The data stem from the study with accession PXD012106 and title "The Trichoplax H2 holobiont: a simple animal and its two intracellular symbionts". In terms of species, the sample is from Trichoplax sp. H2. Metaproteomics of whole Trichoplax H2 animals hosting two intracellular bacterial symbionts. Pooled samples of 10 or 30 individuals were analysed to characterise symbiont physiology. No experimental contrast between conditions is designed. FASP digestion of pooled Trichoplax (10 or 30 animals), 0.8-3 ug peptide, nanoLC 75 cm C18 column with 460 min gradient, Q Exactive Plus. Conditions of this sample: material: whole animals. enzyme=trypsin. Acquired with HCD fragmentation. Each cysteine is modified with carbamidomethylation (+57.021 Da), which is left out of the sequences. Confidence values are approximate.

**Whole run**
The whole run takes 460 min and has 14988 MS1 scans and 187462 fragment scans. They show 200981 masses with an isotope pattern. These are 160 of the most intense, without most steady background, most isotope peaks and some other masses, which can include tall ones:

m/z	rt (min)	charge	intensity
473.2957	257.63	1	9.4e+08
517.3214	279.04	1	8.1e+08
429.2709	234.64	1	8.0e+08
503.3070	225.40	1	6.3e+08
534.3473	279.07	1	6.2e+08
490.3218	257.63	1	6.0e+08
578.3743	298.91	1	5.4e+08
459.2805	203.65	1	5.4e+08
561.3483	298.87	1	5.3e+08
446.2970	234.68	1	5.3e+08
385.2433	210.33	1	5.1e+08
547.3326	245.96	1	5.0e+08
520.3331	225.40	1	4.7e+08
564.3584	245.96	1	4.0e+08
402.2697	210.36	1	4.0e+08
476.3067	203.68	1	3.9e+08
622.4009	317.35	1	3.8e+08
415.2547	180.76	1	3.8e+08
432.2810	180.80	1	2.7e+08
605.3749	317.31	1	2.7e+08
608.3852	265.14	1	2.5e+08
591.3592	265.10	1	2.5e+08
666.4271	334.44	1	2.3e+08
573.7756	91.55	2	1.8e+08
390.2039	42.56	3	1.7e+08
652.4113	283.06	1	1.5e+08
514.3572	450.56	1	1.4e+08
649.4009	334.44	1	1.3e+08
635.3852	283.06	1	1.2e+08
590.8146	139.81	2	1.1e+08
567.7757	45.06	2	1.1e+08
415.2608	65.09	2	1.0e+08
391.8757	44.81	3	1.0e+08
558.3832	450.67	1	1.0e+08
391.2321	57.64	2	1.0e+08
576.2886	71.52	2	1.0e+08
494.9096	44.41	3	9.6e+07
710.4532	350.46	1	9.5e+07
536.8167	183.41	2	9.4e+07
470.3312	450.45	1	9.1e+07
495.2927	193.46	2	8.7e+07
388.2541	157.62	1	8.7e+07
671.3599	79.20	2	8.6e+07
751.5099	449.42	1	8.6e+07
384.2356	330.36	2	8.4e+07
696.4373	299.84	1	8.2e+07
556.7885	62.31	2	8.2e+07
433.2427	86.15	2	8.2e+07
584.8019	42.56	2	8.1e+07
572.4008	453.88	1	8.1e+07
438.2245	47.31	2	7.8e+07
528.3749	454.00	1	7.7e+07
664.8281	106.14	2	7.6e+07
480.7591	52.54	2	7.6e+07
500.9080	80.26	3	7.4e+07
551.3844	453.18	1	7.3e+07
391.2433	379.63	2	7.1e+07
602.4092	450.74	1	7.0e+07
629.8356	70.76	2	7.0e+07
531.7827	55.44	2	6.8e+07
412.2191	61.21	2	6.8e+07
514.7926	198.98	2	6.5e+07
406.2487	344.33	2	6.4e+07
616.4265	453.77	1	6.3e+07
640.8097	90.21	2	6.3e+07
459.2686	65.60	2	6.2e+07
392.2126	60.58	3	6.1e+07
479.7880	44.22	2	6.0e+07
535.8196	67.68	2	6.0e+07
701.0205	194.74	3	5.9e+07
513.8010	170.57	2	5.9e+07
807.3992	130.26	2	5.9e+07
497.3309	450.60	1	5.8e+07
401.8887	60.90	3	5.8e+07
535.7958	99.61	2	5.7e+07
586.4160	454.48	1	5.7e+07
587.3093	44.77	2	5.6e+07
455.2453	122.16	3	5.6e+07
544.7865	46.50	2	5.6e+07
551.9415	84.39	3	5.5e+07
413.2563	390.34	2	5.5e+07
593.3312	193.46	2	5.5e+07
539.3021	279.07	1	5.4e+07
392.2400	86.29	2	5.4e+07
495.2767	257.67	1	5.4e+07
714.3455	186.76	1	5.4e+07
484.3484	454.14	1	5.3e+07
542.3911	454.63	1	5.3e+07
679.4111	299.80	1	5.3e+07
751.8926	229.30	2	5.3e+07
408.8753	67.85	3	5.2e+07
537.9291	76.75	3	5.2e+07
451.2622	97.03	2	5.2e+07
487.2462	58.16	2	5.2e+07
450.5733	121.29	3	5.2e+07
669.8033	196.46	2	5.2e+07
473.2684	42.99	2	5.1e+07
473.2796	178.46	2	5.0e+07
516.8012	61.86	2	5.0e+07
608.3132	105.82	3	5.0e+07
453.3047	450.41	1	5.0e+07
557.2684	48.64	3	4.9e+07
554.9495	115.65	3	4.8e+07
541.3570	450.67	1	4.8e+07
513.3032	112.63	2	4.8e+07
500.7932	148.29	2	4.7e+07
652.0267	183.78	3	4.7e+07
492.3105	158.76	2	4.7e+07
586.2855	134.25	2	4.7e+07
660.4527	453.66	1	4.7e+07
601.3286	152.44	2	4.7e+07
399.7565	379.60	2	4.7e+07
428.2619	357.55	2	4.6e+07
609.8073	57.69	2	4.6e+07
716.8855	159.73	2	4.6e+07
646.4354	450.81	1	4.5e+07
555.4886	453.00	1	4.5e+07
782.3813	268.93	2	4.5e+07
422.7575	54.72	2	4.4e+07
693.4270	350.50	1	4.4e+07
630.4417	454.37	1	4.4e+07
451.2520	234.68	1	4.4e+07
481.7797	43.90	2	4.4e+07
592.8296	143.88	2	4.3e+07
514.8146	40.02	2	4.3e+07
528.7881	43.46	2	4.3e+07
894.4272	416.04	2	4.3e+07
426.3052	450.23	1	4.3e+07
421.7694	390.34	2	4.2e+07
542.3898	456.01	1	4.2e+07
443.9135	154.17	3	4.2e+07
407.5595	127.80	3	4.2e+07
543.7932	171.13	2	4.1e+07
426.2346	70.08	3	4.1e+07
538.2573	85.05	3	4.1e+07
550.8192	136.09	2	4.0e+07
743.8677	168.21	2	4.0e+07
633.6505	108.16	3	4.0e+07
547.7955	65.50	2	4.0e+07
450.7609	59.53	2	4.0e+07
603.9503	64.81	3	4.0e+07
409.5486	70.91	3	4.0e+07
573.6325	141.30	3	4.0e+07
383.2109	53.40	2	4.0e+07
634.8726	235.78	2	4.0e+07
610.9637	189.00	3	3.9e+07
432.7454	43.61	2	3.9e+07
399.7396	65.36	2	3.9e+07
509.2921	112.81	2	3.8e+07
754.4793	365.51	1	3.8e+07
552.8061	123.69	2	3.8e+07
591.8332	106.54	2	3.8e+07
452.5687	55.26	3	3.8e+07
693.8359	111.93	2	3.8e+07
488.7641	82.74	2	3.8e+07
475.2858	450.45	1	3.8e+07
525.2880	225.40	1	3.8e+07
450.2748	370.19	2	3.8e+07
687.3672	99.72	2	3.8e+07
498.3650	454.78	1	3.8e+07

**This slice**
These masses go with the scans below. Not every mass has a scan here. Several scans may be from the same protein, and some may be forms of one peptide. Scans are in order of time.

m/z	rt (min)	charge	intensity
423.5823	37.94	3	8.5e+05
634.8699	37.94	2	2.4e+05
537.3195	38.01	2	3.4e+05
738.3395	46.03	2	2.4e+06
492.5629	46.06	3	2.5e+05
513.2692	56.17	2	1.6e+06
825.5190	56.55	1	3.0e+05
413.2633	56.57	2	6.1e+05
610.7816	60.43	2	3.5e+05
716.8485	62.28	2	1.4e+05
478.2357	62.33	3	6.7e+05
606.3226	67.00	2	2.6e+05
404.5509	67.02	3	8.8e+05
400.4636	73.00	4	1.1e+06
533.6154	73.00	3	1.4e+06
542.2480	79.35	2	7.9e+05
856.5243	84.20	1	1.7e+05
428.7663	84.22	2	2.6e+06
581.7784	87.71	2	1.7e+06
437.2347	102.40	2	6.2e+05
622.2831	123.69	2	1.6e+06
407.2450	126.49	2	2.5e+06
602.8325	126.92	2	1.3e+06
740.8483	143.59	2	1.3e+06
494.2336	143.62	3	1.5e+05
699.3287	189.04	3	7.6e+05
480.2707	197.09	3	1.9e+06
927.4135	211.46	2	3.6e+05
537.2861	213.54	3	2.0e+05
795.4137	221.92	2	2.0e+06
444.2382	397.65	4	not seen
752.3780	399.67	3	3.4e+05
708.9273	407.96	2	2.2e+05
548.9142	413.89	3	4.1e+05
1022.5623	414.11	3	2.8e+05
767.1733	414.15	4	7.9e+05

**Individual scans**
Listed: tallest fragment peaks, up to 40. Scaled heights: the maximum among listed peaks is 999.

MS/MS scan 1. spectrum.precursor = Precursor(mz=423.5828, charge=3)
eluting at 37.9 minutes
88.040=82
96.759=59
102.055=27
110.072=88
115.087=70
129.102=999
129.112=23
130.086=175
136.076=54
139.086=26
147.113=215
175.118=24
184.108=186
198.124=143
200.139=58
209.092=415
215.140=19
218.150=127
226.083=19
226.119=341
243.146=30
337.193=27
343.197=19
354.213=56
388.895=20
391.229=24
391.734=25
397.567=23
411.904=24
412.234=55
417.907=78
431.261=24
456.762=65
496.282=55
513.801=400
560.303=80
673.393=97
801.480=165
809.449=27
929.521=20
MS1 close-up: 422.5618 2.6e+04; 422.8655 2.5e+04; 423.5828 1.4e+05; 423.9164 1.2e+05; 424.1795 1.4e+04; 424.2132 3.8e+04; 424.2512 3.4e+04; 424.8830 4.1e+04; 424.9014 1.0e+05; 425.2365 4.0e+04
Assignment: NKPQKLENVAK, 99%
From: Calponin-homology (CH) domain-containing protein (TRIADDRAFT_3330, B3SCV6, Trichoplax adhaerens)
Peak identities:
ion	m/z
y1+	147.113
y2+	218.150
y4+	431.261
y5+	560.303
y6+	673.393
y6++	337.193
y7+	801.480
y9++	513.801
b2+	243.146
y1-H2O+	129.102
y1-NH3+	130.086
y2-H2O+	200.139
y8-NH3++	456.762
b2-NH3+	226.119
precursor-NH3+++	417.907
internal-KPQ	354.213
immonium E	102.055

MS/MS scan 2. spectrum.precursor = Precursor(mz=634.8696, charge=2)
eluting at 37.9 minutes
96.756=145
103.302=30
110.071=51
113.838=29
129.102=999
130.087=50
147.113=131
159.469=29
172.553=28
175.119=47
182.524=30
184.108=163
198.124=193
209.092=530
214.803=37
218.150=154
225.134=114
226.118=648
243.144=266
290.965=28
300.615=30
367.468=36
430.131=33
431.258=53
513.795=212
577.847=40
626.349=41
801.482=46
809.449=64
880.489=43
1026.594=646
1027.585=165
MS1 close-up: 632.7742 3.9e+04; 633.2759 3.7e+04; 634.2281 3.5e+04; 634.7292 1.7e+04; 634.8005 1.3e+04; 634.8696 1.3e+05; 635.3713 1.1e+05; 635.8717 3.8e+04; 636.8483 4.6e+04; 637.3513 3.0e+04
The same neutral mass as scan 1, in a different charge state and at about the same time. The peaks in common include scan 1's b2+, y1+, y2+, y4+, y7+ and y9++.
Assignment: NKPQKLENVAK, 99%
From: Calponin-homology (CH) domain-containing protein (TRIADDRAFT_3330, B3SCV6, Trichoplax adhaerens)
Peak identities:
ion	m/z
y1+	147.113
y2+	218.150
y4+	431.258
y7+	801.482
y9+	1026.594
y9++	513.795
y10++	577.847
b2+	243.144
y1-H2O+	129.102
y1-NH3+	130.087
b2-H2O+	225.134
b2-NH3+	226.118

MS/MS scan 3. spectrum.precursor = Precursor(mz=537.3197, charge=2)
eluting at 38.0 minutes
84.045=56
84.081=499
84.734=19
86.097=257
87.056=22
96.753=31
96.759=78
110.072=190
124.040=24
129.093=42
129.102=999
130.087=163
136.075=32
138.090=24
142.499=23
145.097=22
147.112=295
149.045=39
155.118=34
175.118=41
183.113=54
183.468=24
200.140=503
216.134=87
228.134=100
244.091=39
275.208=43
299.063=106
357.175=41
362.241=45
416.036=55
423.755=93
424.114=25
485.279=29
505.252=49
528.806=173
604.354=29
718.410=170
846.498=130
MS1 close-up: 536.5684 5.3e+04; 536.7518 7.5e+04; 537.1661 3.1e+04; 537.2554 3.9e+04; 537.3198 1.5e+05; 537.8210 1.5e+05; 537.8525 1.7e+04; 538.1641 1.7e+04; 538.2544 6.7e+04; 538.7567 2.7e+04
Assignment: NLKNEISKK, 99%
From: Coatomer subunit alpha (TRIADDRAFT_24616, B3RTT6, Trichoplax adhaerens)
Peak identities:
ion	m/z
y1+	147.112
y2+	275.208
y3+	362.241
y6+	718.410
y7+	846.498
y7++	423.755
b2+	228.134
y1-H2O+	129.102
y1-NH3+	130.087
a1+	87.056
a2+	200.140
precursor-NH3++	528.806
internal-SK	216.134
internal-NE	244.091
internal-NEI	357.175
immonium E-H2O	84.045
immonium K-NH3	84.081
immonium L/I	86.097

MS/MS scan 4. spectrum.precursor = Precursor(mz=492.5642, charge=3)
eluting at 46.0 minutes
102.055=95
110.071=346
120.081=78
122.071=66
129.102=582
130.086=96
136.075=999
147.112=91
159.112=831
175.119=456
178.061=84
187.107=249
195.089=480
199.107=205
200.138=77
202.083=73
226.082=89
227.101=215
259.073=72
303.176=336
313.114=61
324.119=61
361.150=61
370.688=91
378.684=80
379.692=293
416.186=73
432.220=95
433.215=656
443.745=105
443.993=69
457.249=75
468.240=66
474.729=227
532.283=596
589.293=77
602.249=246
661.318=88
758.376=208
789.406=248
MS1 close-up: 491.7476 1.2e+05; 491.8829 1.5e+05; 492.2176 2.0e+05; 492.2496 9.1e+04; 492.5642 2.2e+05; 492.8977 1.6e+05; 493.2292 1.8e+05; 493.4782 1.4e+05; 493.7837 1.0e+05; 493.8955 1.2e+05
Assignment: SVENSSNPEVGNSR, 90%
From: Coatomer subunit alpha (TRIADDRAFT_24616, B3RTT6, Trichoplax adhaerens)
Peak identities:
ion	m/z
y1+	175.119
y4+	433.215
y5+	532.283
y6+	661.318
y7+	758.376
y7++	379.692
b2+	187.107
y4-NH3+	416.186
y7-H2O++	370.688
a2+	159.112
immonium E	102.055

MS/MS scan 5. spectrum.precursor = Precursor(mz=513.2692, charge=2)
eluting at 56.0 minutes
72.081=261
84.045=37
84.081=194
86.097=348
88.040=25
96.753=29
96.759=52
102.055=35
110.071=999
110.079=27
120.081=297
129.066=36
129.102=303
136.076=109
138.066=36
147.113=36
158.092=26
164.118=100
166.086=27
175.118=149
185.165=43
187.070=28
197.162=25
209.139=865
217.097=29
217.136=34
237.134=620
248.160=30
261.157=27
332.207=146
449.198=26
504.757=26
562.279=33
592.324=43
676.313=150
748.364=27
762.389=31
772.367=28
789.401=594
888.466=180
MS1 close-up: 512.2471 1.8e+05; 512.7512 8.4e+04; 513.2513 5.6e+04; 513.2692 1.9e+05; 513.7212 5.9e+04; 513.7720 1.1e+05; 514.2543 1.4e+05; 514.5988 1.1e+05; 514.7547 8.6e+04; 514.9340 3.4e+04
Assignment: HVINICNR, 99%
From: Coatomer subunit alpha (TRIADDRAFT_24616, B3RTT6, Trichoplax adhaerens)
Peak identities:
ion	m/z
y1+	175.118
y3+	449.198
y4+	562.279
y5+	676.313
y6+	789.401
y7+	888.466
b2+	237.134
y1-NH3+	158.092
y6-NH3+	772.367
b3-H2O+	332.207
a2+	209.139
precursor-NH3++	504.757
immonium V	72.081
immonium L/I	86.097
immonium H	110.071

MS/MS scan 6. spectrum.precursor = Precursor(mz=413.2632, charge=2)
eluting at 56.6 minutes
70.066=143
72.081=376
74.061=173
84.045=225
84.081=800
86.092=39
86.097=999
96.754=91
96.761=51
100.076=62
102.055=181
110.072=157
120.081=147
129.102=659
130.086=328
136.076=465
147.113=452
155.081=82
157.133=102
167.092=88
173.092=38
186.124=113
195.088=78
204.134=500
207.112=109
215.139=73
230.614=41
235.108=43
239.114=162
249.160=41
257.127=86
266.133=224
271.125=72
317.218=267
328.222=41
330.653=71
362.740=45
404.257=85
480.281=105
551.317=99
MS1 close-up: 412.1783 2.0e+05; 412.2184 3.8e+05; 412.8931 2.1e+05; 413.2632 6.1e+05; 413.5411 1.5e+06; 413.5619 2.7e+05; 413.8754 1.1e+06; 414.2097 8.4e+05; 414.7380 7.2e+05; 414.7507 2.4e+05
Assignment: THTILIK, 95%
From: Coatomer subunit alpha (TRIADDRAFT_24616, B3RTT6, Trichoplax adhaerens)
Peak identities:
ion	m/z
y1+	147.113
y6++	362.740
b2+	239.114
y1-H2O+	129.102
y1-NH3+	130.086
a1+	74.061
precursor-H2O++	404.257
internal-TIL	328.222
immonium K-NH3	84.081
immonium L/I	86.097
immonium H	110.072

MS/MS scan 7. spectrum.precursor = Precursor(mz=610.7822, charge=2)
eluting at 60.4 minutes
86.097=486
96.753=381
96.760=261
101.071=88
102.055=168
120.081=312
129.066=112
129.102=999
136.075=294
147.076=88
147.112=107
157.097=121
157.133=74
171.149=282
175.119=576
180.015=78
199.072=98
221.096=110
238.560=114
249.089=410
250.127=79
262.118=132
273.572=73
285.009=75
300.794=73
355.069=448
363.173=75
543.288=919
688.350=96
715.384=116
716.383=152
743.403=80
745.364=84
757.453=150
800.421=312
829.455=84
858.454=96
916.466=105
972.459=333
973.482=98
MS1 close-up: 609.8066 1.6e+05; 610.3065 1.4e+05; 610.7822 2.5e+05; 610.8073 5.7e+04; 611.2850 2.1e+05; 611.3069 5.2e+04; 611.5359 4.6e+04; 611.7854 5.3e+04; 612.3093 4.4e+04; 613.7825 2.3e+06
Assignment: M(ox)TGDGSLPAAER, 90%
From: Mitochondrial 2-oxoglutarate/malate carrier protein (TRIADDRAFT_50388, B3RZ64, Trichoplax adhaerens)
Peak identities:
ion	m/z
y1+	175.119
y5+	543.288
y7+	743.403
y8+	800.421
y10+	972.459
b2+	249.089
a2+	221.096
immonium L/I	86.097
immonium E	102.055

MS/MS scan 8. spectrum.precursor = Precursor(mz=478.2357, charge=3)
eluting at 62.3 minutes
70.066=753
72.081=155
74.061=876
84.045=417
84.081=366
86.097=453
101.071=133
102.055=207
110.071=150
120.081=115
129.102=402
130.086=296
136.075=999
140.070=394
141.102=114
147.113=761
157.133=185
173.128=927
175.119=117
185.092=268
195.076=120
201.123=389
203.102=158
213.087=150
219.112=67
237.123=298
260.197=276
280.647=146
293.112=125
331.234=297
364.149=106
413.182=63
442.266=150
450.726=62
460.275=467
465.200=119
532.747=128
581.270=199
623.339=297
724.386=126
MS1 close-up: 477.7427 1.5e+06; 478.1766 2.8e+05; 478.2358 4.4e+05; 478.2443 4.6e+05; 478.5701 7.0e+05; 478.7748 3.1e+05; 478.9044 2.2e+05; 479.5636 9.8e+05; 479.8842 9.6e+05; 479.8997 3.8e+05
Assignment: TVAPGAGGFDDRNR, 90%
From: Coatomer subunit alpha (TRIADDRAFT_24616, B3RTT6, Trichoplax adhaerens)
Peak identities:
ion	m/z
y1+	175.119
y4++	280.647
y10++	532.747
y11++	581.270
b2+	201.123
a1+	74.061
a2+	173.128
immonium P	70.066
immonium V	72.081
immonium F	120.081
Probably mixed in: ETTYEAIK (2+, m/z 477.74): y1+ 147.113, y2+ 260.197, y3+ 331.234, y4+ 460.275, y5+ 623.339, y6+ 724.386

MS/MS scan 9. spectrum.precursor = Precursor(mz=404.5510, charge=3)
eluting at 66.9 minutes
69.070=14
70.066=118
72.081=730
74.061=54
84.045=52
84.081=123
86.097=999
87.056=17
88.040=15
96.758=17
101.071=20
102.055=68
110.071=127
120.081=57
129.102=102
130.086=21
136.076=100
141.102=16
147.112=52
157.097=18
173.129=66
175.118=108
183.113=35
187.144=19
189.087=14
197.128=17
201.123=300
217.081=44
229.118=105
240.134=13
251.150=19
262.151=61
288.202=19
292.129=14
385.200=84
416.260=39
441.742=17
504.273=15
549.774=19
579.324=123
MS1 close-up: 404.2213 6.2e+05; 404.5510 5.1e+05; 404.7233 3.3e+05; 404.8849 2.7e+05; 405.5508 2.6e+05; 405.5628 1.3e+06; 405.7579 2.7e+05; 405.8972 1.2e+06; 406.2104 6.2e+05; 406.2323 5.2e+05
Assignment: LSELHQIESR, 99%
From: UEV domain-containing protein (TRIADDRAFT_33034, B3SBY4, Trichoplax adhaerens)
Peak identities:
ion	m/z
y1+	175.118
y2+	262.151
y4+	504.273
y6++	385.200
y7++	441.742
y9++	549.774
b2+	201.123
b2-H2O+	183.113
a2+	173.129
internal-SE-CO	189.087
internal-SE	217.081
internal-LH	251.150
immonium E-H2O	84.045
immonium L/I	86.097
immonium Q	101.071
immonium E	102.055
immonium H	110.071

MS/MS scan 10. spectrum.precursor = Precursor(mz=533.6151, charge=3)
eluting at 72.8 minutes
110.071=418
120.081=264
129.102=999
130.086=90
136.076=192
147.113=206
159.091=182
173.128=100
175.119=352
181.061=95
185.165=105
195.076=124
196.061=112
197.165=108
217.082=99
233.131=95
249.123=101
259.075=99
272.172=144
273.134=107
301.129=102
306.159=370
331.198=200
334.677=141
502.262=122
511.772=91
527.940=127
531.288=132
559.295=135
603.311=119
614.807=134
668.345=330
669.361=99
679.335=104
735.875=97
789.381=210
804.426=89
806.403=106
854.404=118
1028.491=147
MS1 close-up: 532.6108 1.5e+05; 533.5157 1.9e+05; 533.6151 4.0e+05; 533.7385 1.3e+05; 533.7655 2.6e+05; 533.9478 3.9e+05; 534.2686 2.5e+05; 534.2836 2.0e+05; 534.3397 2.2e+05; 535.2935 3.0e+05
Assignment: KLESICTVHENIR, 99%
From: Coatomer subunit alpha (TRIADDRAFT_24616, B3RTT6, Trichoplax adhaerens)
Peak identities:
ion	m/z
y1+	175.119
y4+	531.288
y5+	668.345
y5++	334.677
y8+	1028.491
y10++	614.807
y11++	679.335
y12++	735.875
precursor-NH3+++	527.940
immonium H	110.071

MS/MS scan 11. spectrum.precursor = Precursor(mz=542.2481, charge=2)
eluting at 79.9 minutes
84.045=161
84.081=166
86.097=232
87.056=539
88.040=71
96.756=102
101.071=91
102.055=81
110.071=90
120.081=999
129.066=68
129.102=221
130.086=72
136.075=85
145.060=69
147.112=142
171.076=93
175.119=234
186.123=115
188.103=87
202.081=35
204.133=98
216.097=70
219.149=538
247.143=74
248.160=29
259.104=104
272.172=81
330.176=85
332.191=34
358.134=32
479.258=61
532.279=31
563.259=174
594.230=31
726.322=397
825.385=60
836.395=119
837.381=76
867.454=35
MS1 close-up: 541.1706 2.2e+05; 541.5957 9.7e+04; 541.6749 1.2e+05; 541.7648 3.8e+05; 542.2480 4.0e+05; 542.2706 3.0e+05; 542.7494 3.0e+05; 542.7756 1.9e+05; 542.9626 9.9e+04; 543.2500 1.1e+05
Assignment: GSNVYCLDR, 99%
From: Coatomer subunit alpha (TRIADDRAFT_24616, B3RTT6, Trichoplax adhaerens)
Peak identities:
ion	m/z
y1+	175.119
y4+	563.259
y5+	726.322
y6+	825.385
b2+	145.060
b3+	259.104
immonium L/I	86.097
immonium N	87.056
immonium D	88.040
immonium Y	136.075

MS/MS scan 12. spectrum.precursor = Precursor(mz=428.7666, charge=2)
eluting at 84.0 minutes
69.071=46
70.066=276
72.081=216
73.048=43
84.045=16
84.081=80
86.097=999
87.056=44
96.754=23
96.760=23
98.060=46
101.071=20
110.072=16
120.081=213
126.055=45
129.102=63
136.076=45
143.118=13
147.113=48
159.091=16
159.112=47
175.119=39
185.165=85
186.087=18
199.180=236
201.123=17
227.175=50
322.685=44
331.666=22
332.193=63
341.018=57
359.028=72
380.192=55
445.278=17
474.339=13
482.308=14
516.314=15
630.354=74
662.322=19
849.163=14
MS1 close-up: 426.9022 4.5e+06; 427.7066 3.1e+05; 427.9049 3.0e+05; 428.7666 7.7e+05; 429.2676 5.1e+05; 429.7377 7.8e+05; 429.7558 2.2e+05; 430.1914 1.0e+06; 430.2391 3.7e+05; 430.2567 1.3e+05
Assignment: ILNALGQK, 99%
From: Coatomer subunit alpha (TRIADDRAFT_24616, B3RTT6, Trichoplax adhaerens)
Peak identities:
ion	m/z
y1+	147.113
y3+	332.193
y4+	445.278
y5+	516.314
y6+	630.354
b2+	227.175
y1-H2O+	129.102
a2+	199.180
internal-NA	186.087
immonium Q-NH3	84.045
immonium K-NH3	84.081
immonium L/I	86.097
immonium N	87.056
immonium Q	101.071

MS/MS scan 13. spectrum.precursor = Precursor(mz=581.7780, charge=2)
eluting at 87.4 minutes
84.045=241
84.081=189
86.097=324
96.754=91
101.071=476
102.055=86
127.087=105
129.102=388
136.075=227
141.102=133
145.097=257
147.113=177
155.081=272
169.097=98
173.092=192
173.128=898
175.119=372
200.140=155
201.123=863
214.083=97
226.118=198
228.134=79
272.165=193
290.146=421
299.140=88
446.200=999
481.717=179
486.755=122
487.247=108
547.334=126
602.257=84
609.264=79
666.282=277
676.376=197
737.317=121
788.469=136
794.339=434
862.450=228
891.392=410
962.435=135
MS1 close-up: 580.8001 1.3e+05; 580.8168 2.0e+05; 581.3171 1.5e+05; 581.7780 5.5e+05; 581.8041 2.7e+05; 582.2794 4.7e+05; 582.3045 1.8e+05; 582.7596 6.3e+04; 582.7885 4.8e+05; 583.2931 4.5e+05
Against scan 8, the neutral mass is about 270.14 Da lighter. The peaks in common include that scan's b2+ and y1+. Shifted by that mass, divided by the ion's charge: that scan's y11++ to 446.200 (y9++ here).
Assignment: TVAPGAGGFDDR, 99%
From: Coatomer subunit alpha (TRIADDRAFT_24616, B3RTT6, Trichoplax adhaerens)
Peak identities:
ion	m/z
y1+	175.119
y2+	290.146
y5+	609.264
y6+	666.282
y7+	737.317
y8+	794.339
y9+	891.392
y9++	446.200
y10+	962.435
y10++	481.717
b2+	201.123
a2+	173.128
internal-PG-CO	127.087
internal-AP-CO	141.102
internal-PG	155.081
internal-AP	169.097
internal-APG	226.118

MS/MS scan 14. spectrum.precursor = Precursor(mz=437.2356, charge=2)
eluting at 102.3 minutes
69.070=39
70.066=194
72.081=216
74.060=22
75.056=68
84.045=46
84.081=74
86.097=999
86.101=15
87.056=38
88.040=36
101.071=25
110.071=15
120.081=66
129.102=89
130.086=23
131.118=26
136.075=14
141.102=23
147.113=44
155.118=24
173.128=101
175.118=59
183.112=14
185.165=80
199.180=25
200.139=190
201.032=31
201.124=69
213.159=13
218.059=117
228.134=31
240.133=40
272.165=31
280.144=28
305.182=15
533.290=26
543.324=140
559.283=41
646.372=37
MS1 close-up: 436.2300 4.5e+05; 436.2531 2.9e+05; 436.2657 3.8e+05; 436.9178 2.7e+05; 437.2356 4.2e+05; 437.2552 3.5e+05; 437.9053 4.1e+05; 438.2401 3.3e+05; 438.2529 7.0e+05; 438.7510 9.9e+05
Assignment: GCLPTIGR, 85%
From: Mitochondrial 2-oxoglutarate/malate carrier protein (TRIADDRAFT_50388, B3RZ64, Trichoplax adhaerens)
Peak identities:
ion	m/z
y1+	175.118
y5+	543.324
y5++	272.165
b2+	218.059
immonium P	70.066
immonium T	74.060
immonium L/I	86.097

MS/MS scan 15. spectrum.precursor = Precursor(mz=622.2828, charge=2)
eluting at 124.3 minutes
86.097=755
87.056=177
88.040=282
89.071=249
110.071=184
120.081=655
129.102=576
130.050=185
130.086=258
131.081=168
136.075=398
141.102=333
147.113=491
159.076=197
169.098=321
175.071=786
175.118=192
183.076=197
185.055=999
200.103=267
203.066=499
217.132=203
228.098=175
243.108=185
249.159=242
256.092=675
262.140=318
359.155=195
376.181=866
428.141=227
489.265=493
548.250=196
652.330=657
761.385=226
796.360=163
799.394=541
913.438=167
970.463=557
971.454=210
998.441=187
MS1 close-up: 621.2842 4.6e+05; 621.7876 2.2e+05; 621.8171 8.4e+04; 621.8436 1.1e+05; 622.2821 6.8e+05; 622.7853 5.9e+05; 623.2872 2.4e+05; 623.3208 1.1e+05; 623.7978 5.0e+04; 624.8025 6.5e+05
Assignment: DSAGNFYINDK, 99%
From: Multifunctional fusion protein (TRIADDRAFT_26837, B3S075, Trichoplax adhaerens)
Peak identities:
ion	m/z
y1+	147.113
y2+	262.140
y3+	376.181
y4+	489.265
y5+	652.330
y6+	799.394
y7+	913.438
y8+	970.463
b2+	203.066
y1-H2O+	129.102
y1-NH3+	130.086
y3-NH3+	359.155
b2-H2O+	185.055
b3-H2O+	256.092
b5-NH3+	428.141
a1+	88.040
a2+	175.071
internal-SA-CO	131.081
internal-SA	159.076
internal-AGN	243.108
immonium L/I	86.097
immonium N	87.056
immonium F	120.081
immonium Y	136.075

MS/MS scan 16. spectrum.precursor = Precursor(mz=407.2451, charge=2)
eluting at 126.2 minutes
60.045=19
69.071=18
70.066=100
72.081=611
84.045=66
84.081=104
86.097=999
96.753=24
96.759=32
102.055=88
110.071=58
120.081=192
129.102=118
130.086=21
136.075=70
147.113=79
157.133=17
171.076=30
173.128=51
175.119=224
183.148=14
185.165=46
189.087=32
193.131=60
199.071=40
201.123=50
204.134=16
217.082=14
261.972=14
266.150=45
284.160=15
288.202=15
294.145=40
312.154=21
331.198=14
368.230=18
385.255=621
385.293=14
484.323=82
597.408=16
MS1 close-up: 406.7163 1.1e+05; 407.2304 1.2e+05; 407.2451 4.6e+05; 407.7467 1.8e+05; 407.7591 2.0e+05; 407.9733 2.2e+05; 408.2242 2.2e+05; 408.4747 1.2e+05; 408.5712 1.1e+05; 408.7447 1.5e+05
Assignment: ESLVPLR, 99%
From: Multifunctional fusion protein (TRIADDRAFT_26837, B3S075, Trichoplax adhaerens)
Peak identities:
ion	m/z
y1+	175.119
y2+	288.202
y3+	385.255
y4+	484.323
y5+	597.408
b2+	217.082
y3-NH3+	368.230
b2-H2O+	199.071
b3-H2O+	312.154
a1+	102.055
a2+	189.087
internal-SL-CO	173.128
internal-SL	201.123
immonium S	60.045
immonium P	70.066
immonium V	72.081
immonium E-H2O	84.045
immonium L/I	86.097

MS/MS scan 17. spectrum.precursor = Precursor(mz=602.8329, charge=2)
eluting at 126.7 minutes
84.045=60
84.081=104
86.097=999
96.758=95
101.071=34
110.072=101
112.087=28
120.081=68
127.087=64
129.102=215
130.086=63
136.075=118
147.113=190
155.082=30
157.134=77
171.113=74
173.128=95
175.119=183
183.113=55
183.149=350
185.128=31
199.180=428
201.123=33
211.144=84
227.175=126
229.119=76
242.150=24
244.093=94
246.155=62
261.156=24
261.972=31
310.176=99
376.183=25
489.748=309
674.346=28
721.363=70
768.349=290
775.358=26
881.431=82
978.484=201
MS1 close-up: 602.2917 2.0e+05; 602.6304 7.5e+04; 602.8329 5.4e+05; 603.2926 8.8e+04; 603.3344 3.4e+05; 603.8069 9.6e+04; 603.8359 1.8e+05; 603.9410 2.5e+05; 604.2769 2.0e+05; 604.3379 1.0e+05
Assignment: ILPINNTEYK, 99%
From: Coatomer subunit alpha (TRIADDRAFT_24616, B3RTT6, Trichoplax adhaerens)
Peak identities:
ion	m/z
y1+	147.113
y2+	310.176
y6+	768.349
y7+	881.431
y8+	978.484
y8++	489.748
b2+	227.175
y1-H2O+	129.102
y1-NH3+	130.086
a2+	199.180
internal-LP-CO	183.149
internal-LP	211.144
immonium E-H2O	84.045
immonium K-NH3	84.081
immonium L/I	86.097
immonium Y	136.075

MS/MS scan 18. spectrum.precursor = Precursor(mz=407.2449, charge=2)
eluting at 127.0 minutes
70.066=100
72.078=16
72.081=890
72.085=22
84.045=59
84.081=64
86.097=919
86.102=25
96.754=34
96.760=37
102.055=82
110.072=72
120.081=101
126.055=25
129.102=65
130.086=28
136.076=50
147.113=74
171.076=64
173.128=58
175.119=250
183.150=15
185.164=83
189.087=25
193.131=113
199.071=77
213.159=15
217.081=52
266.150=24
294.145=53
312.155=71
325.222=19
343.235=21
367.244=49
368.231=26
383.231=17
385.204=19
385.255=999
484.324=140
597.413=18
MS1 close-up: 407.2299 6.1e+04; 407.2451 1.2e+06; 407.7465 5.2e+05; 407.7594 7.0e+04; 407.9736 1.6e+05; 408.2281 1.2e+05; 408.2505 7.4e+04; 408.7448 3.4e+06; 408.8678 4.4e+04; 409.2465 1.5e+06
The same precursor as scan 16. Recurring here: that scan's b2+, y1+, y3+, y4+ and y5+.
Assignment: ESLVPLR, 90%
From: Multifunctional fusion protein (TRIADDRAFT_26837, B3S075, Trichoplax adhaerens)
Peak identities:
ion	m/z
y1+	175.119
y3+	385.255
y4+	484.324
y5+	597.413
b2+	217.081
y3-H2O+	367.244
y3-NH3+	368.231
b2-H2O+	199.071
b3-H2O+	312.155
a1+	102.055
a2+	189.087
internal-LV-CO	185.164
internal-LV	213.159
immonium P	70.066
immonium V	72.081
immonium E-H2O	84.045
immonium L/I	86.097

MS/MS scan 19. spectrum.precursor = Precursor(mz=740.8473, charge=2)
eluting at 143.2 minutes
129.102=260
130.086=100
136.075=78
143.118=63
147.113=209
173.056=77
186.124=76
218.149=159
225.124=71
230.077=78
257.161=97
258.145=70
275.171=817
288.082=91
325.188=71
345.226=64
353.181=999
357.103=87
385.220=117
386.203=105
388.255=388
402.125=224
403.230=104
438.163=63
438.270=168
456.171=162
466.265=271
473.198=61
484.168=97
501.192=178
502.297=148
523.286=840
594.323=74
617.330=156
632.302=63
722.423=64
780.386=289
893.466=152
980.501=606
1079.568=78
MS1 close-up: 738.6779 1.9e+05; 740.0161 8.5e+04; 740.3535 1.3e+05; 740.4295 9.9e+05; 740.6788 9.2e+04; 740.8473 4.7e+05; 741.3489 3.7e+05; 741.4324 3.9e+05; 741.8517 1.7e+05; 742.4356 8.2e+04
Assignment: DGDNVSLYDVQQK, 99%
From: Coatomer subunit alpha (TRIADDRAFT_24616, B3RTT6, Trichoplax adhaerens)
Peak identities:
ion	m/z
y1+	147.113
y2+	275.171
y3+	403.230
y4+	502.297
y5+	617.330
y6+	780.386
y7+	893.466
y8+	980.501
y9+	1079.568
b2+	173.056
b3+	288.082
b4+	402.125
b5+	501.192
y1-H2O+	129.102
y1-NH3+	130.086
y2-H2O+	257.161
y2-NH3+	258.145
y3-H2O+	385.220
y3-NH3+	386.203
b5-NH3+	484.168
a5+	473.198
internal-DN	230.077
immonium Y	136.075

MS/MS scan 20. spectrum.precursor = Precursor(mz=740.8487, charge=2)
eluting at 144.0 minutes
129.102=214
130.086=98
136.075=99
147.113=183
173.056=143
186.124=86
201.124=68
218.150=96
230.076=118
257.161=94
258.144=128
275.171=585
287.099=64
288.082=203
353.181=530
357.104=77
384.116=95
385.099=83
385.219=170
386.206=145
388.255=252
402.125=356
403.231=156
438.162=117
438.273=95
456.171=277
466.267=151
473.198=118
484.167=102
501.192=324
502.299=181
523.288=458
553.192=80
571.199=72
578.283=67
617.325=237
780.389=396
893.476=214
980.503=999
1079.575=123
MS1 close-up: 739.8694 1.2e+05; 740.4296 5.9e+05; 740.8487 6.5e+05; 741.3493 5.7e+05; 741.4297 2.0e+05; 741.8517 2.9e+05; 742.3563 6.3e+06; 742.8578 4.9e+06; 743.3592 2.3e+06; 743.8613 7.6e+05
Same precursor as scan 19. The peaks in common include scan 19's y2+, y3+, y4+, y5+, y6+, y7+, y8+ and y9+.
Assignment: DGDNVSLYDVQQK, 99%
From: Coatomer subunit alpha (TRIADDRAFT_24616, B3RTT6, Trichoplax adhaerens)
Peak identities:
ion	m/z
y1+	147.113
y2+	275.171
y3+	403.231
y4+	502.299
y5+	617.325
y6+	780.389
y7+	893.476
y8+	980.503
y9+	1079.575
b2+	173.056
b3+	288.082
b4+	402.125
b5+	501.192
y1-H2O+	129.102
y1-NH3+	130.086
y2-H2O+	257.161
y2-NH3+	258.144
y3-H2O+	385.219
y3-NH3+	386.206
b4-H2O+	384.116
b4-NH3+	385.099
b5-NH3+	484.167
b6-NH3+	571.199
a5+	473.198
internal-SL	201.124
internal-DN	230.076
internal-GDN	287.099
immonium Y	136.075

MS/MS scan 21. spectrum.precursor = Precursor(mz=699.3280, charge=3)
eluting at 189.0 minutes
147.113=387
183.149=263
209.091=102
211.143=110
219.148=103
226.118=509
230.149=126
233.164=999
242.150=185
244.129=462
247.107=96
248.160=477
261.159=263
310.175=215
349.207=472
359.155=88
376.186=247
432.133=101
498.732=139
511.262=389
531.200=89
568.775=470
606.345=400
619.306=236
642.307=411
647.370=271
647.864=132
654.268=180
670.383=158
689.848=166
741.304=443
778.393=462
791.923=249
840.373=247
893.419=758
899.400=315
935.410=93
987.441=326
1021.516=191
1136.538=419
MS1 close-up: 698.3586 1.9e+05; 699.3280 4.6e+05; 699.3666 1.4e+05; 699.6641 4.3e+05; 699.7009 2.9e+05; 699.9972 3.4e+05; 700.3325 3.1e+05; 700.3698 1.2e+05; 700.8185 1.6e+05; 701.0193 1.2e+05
Assignment: GVDFHSQQPLFVSGGDDYK, 90%
From: Coatomer subunit alpha (TRIADDRAFT_24616, B3RTT6, Trichoplax adhaerens)
Peak identities:
ion	m/z
y1+	147.113
y2+	310.175
y6+	654.268
y7+	741.304
y8+	840.373
y9+	987.441
b8+	899.400
b9++	498.732
a3+	244.129

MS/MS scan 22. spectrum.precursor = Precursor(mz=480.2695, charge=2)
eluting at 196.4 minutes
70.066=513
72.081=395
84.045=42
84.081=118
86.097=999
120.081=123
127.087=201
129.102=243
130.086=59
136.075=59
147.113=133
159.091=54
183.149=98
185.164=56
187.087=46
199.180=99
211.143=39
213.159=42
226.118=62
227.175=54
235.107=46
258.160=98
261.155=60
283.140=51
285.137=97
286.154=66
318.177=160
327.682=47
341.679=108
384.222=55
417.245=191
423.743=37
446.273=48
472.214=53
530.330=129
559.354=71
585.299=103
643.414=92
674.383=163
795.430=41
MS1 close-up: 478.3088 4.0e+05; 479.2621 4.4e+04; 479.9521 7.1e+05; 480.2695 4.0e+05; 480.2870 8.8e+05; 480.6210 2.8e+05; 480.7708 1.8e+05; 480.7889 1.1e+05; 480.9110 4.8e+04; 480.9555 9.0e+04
Assignment: VWDITGLR, 90%
From: Coatomer subunit alpha (TRIADDRAFT_24616, B3RTT6, Trichoplax adhaerens)
Peak identities:
ion	m/z
y4+	446.273
y5+	559.354
y6+	674.383
b2+	286.154
a2+	258.160
immonium V	72.081
immonium L/I	86.097
immonium W	159.091

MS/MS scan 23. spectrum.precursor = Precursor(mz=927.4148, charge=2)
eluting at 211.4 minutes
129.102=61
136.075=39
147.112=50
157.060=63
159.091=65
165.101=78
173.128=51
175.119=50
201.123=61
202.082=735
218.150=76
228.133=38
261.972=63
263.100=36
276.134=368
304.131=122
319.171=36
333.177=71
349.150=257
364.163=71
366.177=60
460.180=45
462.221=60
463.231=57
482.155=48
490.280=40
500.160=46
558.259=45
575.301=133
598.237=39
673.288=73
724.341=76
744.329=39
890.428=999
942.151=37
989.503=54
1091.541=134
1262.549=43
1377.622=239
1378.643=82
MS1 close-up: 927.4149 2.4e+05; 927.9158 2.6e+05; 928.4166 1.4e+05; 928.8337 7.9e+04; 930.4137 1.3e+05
Assignment: SNFQN(deam)GDTVPSMLEDAK, 90%
From: Coatomer subunit alpha (TRIADDRAFT_24616, B3RTT6, Trichoplax adhaerens)
Peak identities:
ion	m/z
y1+	147.112
y2+	218.150
y3+	333.177
y4+	462.221
y5+	575.301
y8+	890.428
y9+	989.503
y13+	1377.622
b2+	202.082
b3+	349.150
y1-H2O+	129.102
y2-NH3+	201.123
b4-NH3+	460.180
internal-FQ	276.134
internal-PSMLE	558.259
internal-PSMLED	673.288

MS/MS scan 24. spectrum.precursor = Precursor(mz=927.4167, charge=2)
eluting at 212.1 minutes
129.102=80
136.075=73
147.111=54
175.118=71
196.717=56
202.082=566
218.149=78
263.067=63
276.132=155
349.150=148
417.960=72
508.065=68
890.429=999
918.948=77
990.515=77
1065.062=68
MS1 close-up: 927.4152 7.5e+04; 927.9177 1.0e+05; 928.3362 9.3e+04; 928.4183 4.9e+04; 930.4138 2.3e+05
The same precursor as scan 23. The peaks in common include that scan's b2+, b3+, y1+, y2+ and y8+.
Assignment: SNFQN(deam)GDTVPSMLEDAK, 75%
From: Coatomer subunit alpha (TRIADDRAFT_24616, B3RTT6, Trichoplax adhaerens), if the peptide is right
Peak identities:
ion	m/z
y1+	147.111
y2+	218.149
y8+	890.429
b2+	202.082
b3+	349.150
y1-H2O+	129.102
internal-FQ	276.132

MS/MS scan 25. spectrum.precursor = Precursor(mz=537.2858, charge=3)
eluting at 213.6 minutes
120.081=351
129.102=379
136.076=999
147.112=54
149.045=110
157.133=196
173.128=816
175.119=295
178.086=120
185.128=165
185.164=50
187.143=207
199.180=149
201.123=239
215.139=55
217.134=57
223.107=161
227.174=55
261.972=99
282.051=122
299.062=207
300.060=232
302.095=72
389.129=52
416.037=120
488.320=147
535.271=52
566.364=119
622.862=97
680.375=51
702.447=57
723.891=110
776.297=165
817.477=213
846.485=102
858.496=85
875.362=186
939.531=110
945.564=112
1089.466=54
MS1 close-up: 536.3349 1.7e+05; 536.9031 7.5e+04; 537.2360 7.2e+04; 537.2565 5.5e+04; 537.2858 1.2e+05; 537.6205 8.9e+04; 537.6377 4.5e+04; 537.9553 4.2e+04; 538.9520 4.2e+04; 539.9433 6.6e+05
Assignment: YSDDAIKDTLTVLR, 99%
From: UEV domain-containing protein (TRIADDRAFT_33034, B3SBY4, Trichoplax adhaerens)
Peak identities:
ion	m/z
y1+	175.119
y4+	488.320
y6+	702.447
y7+	817.477
y8+	945.564
y11++	622.862
y12++	680.375
y13++	723.891
a2+	223.107
internal-DDA	302.095
internal-SDDA	389.129
immonium Y	136.076

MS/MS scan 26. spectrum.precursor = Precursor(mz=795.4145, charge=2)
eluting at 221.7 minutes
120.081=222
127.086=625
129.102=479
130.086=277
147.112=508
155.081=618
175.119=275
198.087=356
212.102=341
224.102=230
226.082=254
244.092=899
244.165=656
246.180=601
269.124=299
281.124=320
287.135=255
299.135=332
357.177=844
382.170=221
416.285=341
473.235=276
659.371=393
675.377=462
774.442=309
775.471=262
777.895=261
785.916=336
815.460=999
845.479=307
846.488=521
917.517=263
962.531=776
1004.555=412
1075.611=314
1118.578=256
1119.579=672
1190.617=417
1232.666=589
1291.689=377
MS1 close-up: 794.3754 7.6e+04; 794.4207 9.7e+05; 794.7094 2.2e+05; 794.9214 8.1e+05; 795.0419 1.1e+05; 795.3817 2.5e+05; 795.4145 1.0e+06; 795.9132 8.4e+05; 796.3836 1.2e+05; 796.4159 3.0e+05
Assignment: GPGSTDLFGVQDAVVK, 99%
From: Coatomer subunit alpha (TRIADDRAFT_24616, B3RTT6, Trichoplax adhaerens)
Peak identities:
ion	m/z
y1+	147.112
y2+	246.180
y4+	416.285
y6+	659.371
y8+	815.460
y9+	962.531
y10+	1075.611
y12+	1291.689
b2+	155.081
b3+	212.102
b4+	299.135
y1-H2O+	129.102
y1-NH3+	130.086
b4-H2O+	281.124
b5-H2O+	382.170
a2+	127.086
immonium F	120.081
Probably mixed in: QDILDSAAVASTVAAR (2+, m/z 794.42): y1+ 175.119, b2+ 244.092, b3+ 357.177, y7+ 675.377, y8+ 774.442, y9+ 845.479, y12+ 1118.578

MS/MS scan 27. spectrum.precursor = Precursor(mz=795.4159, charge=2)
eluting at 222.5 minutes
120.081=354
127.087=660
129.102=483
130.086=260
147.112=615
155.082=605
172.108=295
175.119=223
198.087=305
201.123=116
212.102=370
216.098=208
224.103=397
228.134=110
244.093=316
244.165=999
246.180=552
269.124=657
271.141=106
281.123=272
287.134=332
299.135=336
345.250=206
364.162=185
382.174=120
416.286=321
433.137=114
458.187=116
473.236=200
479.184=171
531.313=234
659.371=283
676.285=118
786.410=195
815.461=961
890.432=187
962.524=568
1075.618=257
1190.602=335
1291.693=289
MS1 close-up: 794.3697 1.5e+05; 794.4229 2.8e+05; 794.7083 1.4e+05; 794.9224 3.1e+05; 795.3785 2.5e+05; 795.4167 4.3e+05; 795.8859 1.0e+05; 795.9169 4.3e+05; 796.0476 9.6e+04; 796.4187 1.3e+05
The same precursor as scan 26. The peaks in common include that scan's y1+, y2+, y4+, y6+, y8+, y9+, y10+ and y12+.
Assignment: GPGSTDLFGVQDAVVK, 99%
From: Coatomer subunit alpha (TRIADDRAFT_24616, B3RTT6, Trichoplax adhaerens)
Peak identities:
ion	m/z
y1+	147.112
y2+	246.180
y3+	345.250
y4+	416.286
y5+	531.313
y6+	659.371
y8+	815.461
y9+	962.524
y10+	1075.618
y12+	1291.693
b2+	155.082
b3+	212.102
b4+	299.135
y1-H2O+	129.102
y1-NH3+	130.086
b4-H2O+	281.123
b5-H2O+	382.174
a2+	127.087
a4+	271.141
precursor-H2O++	786.410
internal-QD-CO	216.098
internal-VQ	228.134
internal-QD	244.093
internal-PGSTD	458.187
immonium F	120.081

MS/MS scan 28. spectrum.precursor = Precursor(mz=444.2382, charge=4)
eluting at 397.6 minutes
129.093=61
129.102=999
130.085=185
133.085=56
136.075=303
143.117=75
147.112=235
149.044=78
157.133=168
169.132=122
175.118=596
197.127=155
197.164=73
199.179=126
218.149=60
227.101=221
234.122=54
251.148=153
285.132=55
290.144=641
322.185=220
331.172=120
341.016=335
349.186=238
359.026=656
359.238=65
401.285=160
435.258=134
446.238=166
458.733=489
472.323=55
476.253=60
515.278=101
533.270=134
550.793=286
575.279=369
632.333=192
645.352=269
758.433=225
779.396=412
Assignment: KGYPEVALHFVKDDR, 99%
From: Coatomer subunit alpha (TRIADDRAFT_24616, B3RTT6, Trichoplax adhaerens)
Peak identities:
ion	m/z
y1+	175.118
y2+	290.144
y4+	533.270
y5+	632.333
y6+	779.396
y7++	458.733
y8++	515.278
y9++	550.793
b3+	349.186
b4+	446.238
b5+	575.279
b3-H2O+	331.172
internal-PE	227.101
internal-LH	251.148
internal-HF	285.132
internal-ALH	322.185
immonium Y	136.075

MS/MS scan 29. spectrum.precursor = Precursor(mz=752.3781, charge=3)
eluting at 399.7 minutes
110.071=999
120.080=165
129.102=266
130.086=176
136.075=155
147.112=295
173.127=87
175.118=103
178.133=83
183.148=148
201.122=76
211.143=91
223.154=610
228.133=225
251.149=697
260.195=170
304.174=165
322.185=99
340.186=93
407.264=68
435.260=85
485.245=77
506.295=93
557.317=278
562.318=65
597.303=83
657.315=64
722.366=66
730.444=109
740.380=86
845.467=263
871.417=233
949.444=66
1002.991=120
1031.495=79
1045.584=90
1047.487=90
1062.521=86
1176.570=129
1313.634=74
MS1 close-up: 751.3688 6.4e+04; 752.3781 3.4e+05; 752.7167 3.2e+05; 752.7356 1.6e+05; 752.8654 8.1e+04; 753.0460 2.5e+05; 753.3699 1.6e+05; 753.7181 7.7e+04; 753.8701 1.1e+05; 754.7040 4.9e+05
Assignment: HLAYLTAATHNLEEESNTLK, 99%
From: Coatomer subunit alpha (TRIADDRAFT_24616, B3RTT6, Trichoplax adhaerens)
Peak identities:
ion	m/z
y1+	147.112
y2+	260.195
y5+	562.318
y8+	949.444
y9+	1062.521
y10+	1176.570
y11+	1313.634
y11++	657.315
y18++	1002.991
b2+	251.149
b3+	322.185
b4+	485.245
b11++	597.303
y1-H2O+	129.102
y1-NH3+	130.086
b3-H2O+	304.174
a2+	223.154
internal-NL	228.133
immonium H	110.071
immonium Y	136.075

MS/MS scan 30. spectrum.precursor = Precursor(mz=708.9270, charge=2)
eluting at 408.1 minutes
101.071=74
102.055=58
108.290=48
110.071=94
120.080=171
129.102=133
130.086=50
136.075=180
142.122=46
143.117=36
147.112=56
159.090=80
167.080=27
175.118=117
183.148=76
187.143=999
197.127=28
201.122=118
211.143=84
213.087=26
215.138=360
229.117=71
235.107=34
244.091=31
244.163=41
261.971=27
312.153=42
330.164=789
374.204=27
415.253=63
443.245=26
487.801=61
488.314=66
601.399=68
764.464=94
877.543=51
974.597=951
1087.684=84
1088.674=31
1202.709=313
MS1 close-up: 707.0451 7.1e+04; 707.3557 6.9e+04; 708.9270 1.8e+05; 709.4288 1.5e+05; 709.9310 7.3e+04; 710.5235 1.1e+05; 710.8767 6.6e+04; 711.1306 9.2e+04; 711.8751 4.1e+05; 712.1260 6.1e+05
Assignment: TIDLPLYITLVR, 99%
From: Coatomer subunit alpha (TRIADDRAFT_24616, B3RTT6, Trichoplax adhaerens)
Peak identities:
ion	m/z
y1+	175.118
y4+	488.314
y5+	601.399
y6+	764.464
y7+	877.543
y8+	974.597
y8++	487.801
y9+	1087.684
y10+	1202.709
b2+	215.138
b3+	330.164
b4+	443.245
b2-H2O+	197.127
b3-H2O+	312.153
a2+	187.143
a4+	415.253
internal-LP-CO	183.148
internal-ID-CO	201.122
internal-LP	211.143
internal-ID	229.117
internal-PLY	374.204
immonium Y	136.075

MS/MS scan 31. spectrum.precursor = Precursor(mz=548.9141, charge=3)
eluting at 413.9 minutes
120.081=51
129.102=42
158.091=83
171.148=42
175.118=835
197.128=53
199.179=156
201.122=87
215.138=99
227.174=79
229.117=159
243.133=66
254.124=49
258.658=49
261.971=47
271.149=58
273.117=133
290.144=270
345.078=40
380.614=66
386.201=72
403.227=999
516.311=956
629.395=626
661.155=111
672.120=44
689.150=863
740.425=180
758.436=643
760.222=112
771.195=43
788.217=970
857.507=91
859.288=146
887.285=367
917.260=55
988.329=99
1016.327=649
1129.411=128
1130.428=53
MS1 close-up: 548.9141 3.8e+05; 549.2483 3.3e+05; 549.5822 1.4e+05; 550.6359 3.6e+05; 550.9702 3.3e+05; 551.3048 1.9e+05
Assignment: SLHSEDDSIEELDR, 30%
From: HAP1 N-terminal domain-containing protein (TRIADDRAFT_54221, B3RRF8, Trichoplax adhaerens), if the peptide is right
Peak identities:
ion	m/z
y1+	175.118
y2+	290.144
y3+	403.227
b2+	201.122
y1-NH3+	158.091
y2-NH3+	273.117
y3-NH3+	386.201

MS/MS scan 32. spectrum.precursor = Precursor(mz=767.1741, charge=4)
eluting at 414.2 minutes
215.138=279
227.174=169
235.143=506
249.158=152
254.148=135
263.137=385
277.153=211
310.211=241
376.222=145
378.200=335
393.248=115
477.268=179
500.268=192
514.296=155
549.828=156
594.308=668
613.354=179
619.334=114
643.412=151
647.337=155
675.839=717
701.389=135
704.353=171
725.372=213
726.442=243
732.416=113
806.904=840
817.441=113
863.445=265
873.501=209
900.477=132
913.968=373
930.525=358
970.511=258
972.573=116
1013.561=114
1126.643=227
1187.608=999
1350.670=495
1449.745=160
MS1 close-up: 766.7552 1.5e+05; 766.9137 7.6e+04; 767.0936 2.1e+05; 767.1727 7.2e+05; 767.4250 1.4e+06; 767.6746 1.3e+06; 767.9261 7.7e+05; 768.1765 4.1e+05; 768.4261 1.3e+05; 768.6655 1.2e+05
Assignment: IIKEEIFGPVLTIYVYPDDKIEETLK, 99%
From: Multifunctional fusion protein (TRIADDRAFT_26837, B3S075, Trichoplax adhaerens)
Peak identities:
ion	m/z
y6+	732.416
y10+	1187.608
y10++	594.308
y11+	1350.670
y11++	675.839
y12+	1449.745
y12++	725.372
y13++	806.904
y14++	863.445
y15++	913.968
y16++	970.511
y16+++	647.337
b2+	227.174
b5+	613.354
b6+	726.442
b7+	873.501
b8+	930.525
b9++	514.296
b10+	1126.643
internal-LT	215.138
internal-YV-CO	235.143
internal-IY-CO	249.158
internal-GPV	254.148
internal-YV	263.137
internal-IY	277.153
internal-PVL	310.211
internal-IYV	376.222
internal-TIY	378.200
internal-TIYV	477.268
internal-IKEE	500.268

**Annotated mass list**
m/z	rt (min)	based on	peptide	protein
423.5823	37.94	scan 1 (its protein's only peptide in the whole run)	NKPQKLENVAK	Calponin-homology (CH) domain-containing protein (B3SCV6) (rests on one peptide)
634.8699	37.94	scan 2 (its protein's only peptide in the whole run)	NKPQKLENVAK	Calponin-homology (CH) domain-containing protein (B3SCV6) (rests on one peptide)
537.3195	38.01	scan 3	NLKNEISKK	Coatomer subunit alpha (B3RTT6)
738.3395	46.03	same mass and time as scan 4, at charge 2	SVENSSNPEVGNSR	Coatomer subunit alpha (B3RTT6)
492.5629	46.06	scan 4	SVENSSNPEVGNSR	Coatomer subunit alpha (B3RTT6)
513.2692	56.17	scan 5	HVINICNR	Coatomer subunit alpha (B3RTT6)
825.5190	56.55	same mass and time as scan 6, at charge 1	THTILIK	Coatomer subunit alpha (B3RTT6)
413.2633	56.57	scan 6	THTILIK	Coatomer subunit alpha (B3RTT6)
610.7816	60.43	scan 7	M(ox)TGDGSLPAAER	Mitochondrial 2-oxoglutarate/malate carrier protein (B3RZ64)
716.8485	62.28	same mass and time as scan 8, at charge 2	TVAPGAGGFDDRNR	Coatomer subunit alpha (B3RTT6)
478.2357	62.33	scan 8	TVAPGAGGFDDRNR	Coatomer subunit alpha (B3RTT6)
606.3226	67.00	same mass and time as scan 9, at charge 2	LSELHQIESR	UEV domain-containing protein (B3SBY4)
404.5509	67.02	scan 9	LSELHQIESR	UEV domain-containing protein (B3SBY4)
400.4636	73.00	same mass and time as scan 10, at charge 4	KLESICTVHENIR	Coatomer subunit alpha (B3RTT6)
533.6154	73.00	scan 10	KLESICTVHENIR	Coatomer subunit alpha (B3RTT6)
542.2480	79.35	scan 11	GSNVYCLDR	Coatomer subunit alpha (B3RTT6)
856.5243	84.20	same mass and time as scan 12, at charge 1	ILNALGQK	Coatomer subunit alpha (B3RTT6)
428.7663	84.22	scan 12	ILNALGQK	Coatomer subunit alpha (B3RTT6)
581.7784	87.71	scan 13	TVAPGAGGFDDR	Coatomer subunit alpha (B3RTT6)
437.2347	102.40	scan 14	GCLPTIGR	Mitochondrial 2-oxoglutarate/malate carrier protein (B3RZ64)
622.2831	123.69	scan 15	DSAGNFYINDK	Multifunctional fusion protein (B3S075)
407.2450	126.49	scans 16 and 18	ESLVPLR	Multifunctional fusion protein (B3S075)
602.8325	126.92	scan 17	ILPINNTEYK	Coatomer subunit alpha (B3RTT6)
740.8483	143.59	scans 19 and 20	DGDNVSLYDVQQK	Coatomer subunit alpha (B3RTT6)
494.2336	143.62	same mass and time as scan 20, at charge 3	DGDNVSLYDVQQK	Coatomer subunit alpha (B3RTT6)
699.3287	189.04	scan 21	GVDFHSQQPLFVSGGDDYK	Coatomer subunit alpha (B3RTT6)
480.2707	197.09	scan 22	VWDITGLR	Coatomer subunit alpha (B3RTT6)
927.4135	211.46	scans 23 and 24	SNFQN(deam)GDTVPSMLEDAK	Coatomer subunit alpha (B3RTT6)
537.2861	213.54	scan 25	YSDDAIKDTLTVLR	UEV domain-containing protein (B3SBY4)
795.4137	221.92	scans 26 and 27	GPGSTDLFGVQDAVVK	Coatomer subunit alpha (B3RTT6)
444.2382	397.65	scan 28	KGYPEVALHFVKDDR	Coatomer subunit alpha (B3RTT6)
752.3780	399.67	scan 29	HLAYLTAATHNLEEESNTLK	Coatomer subunit alpha (B3RTT6)
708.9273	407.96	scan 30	TIDLPLYITLVR	Coatomer subunit alpha (B3RTT6)
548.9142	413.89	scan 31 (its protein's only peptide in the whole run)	SLHSEDDSIEELDR (only a guess)	HAP1 N-terminal domain-containing protein (B3RRF8), if the peptide is right (rests on one peptide)
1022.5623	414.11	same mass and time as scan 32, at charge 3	IIKEEIFGPVLTIYVYPDDKIEETLK	Multifunctional fusion protein (B3S075)
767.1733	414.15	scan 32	IIKEEIFGPVLTIYVYPDDKIEETLK	Multifunctional fusion protein (B3S075)

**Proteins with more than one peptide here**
- Scans 3, 4, 5, 6, 8, 10, 11, 12, 13, 17, 19, 20, 21, 22, 23, 26, 27, 28, 29 and 30: 18 peptides of Coatomer subunit alpha (TRIADDRAFT_24616, B3RTT6, Trichoplax adhaerens). These scans cover residues 56-74, 161-168, 171-200, 401-414, 435-450, 471-483, 512-532, 565-585, 591-600, 634-648 and 750-794 of its 1222 residues. Scan 24 may belong here too.
- Scans 7 and 14: 2 peptides of Mitochondrial 2-oxoglutarate/malate carrier protein (TRIADDRAFT_50388, B3RZ64, Trichoplax adhaerens). These scans cover residues 115-126 and 151-158 of its 287 residues.
- Scans 9 and 25: 2 peptides of UEV domain-containing protein (TRIADDRAFT_33034, B3SBY4, Trichoplax adhaerens). These scans cover residues 3-16 and 291-300 of its 383 residues.
- Scans 15, 16, 18 and 32: 3 peptides of Multifunctional fusion protein (TRIADDRAFT_26837, B3S075, Trichoplax adhaerens). These scans cover residues 414-439, 470-480 and 520-526 of its 535 residues.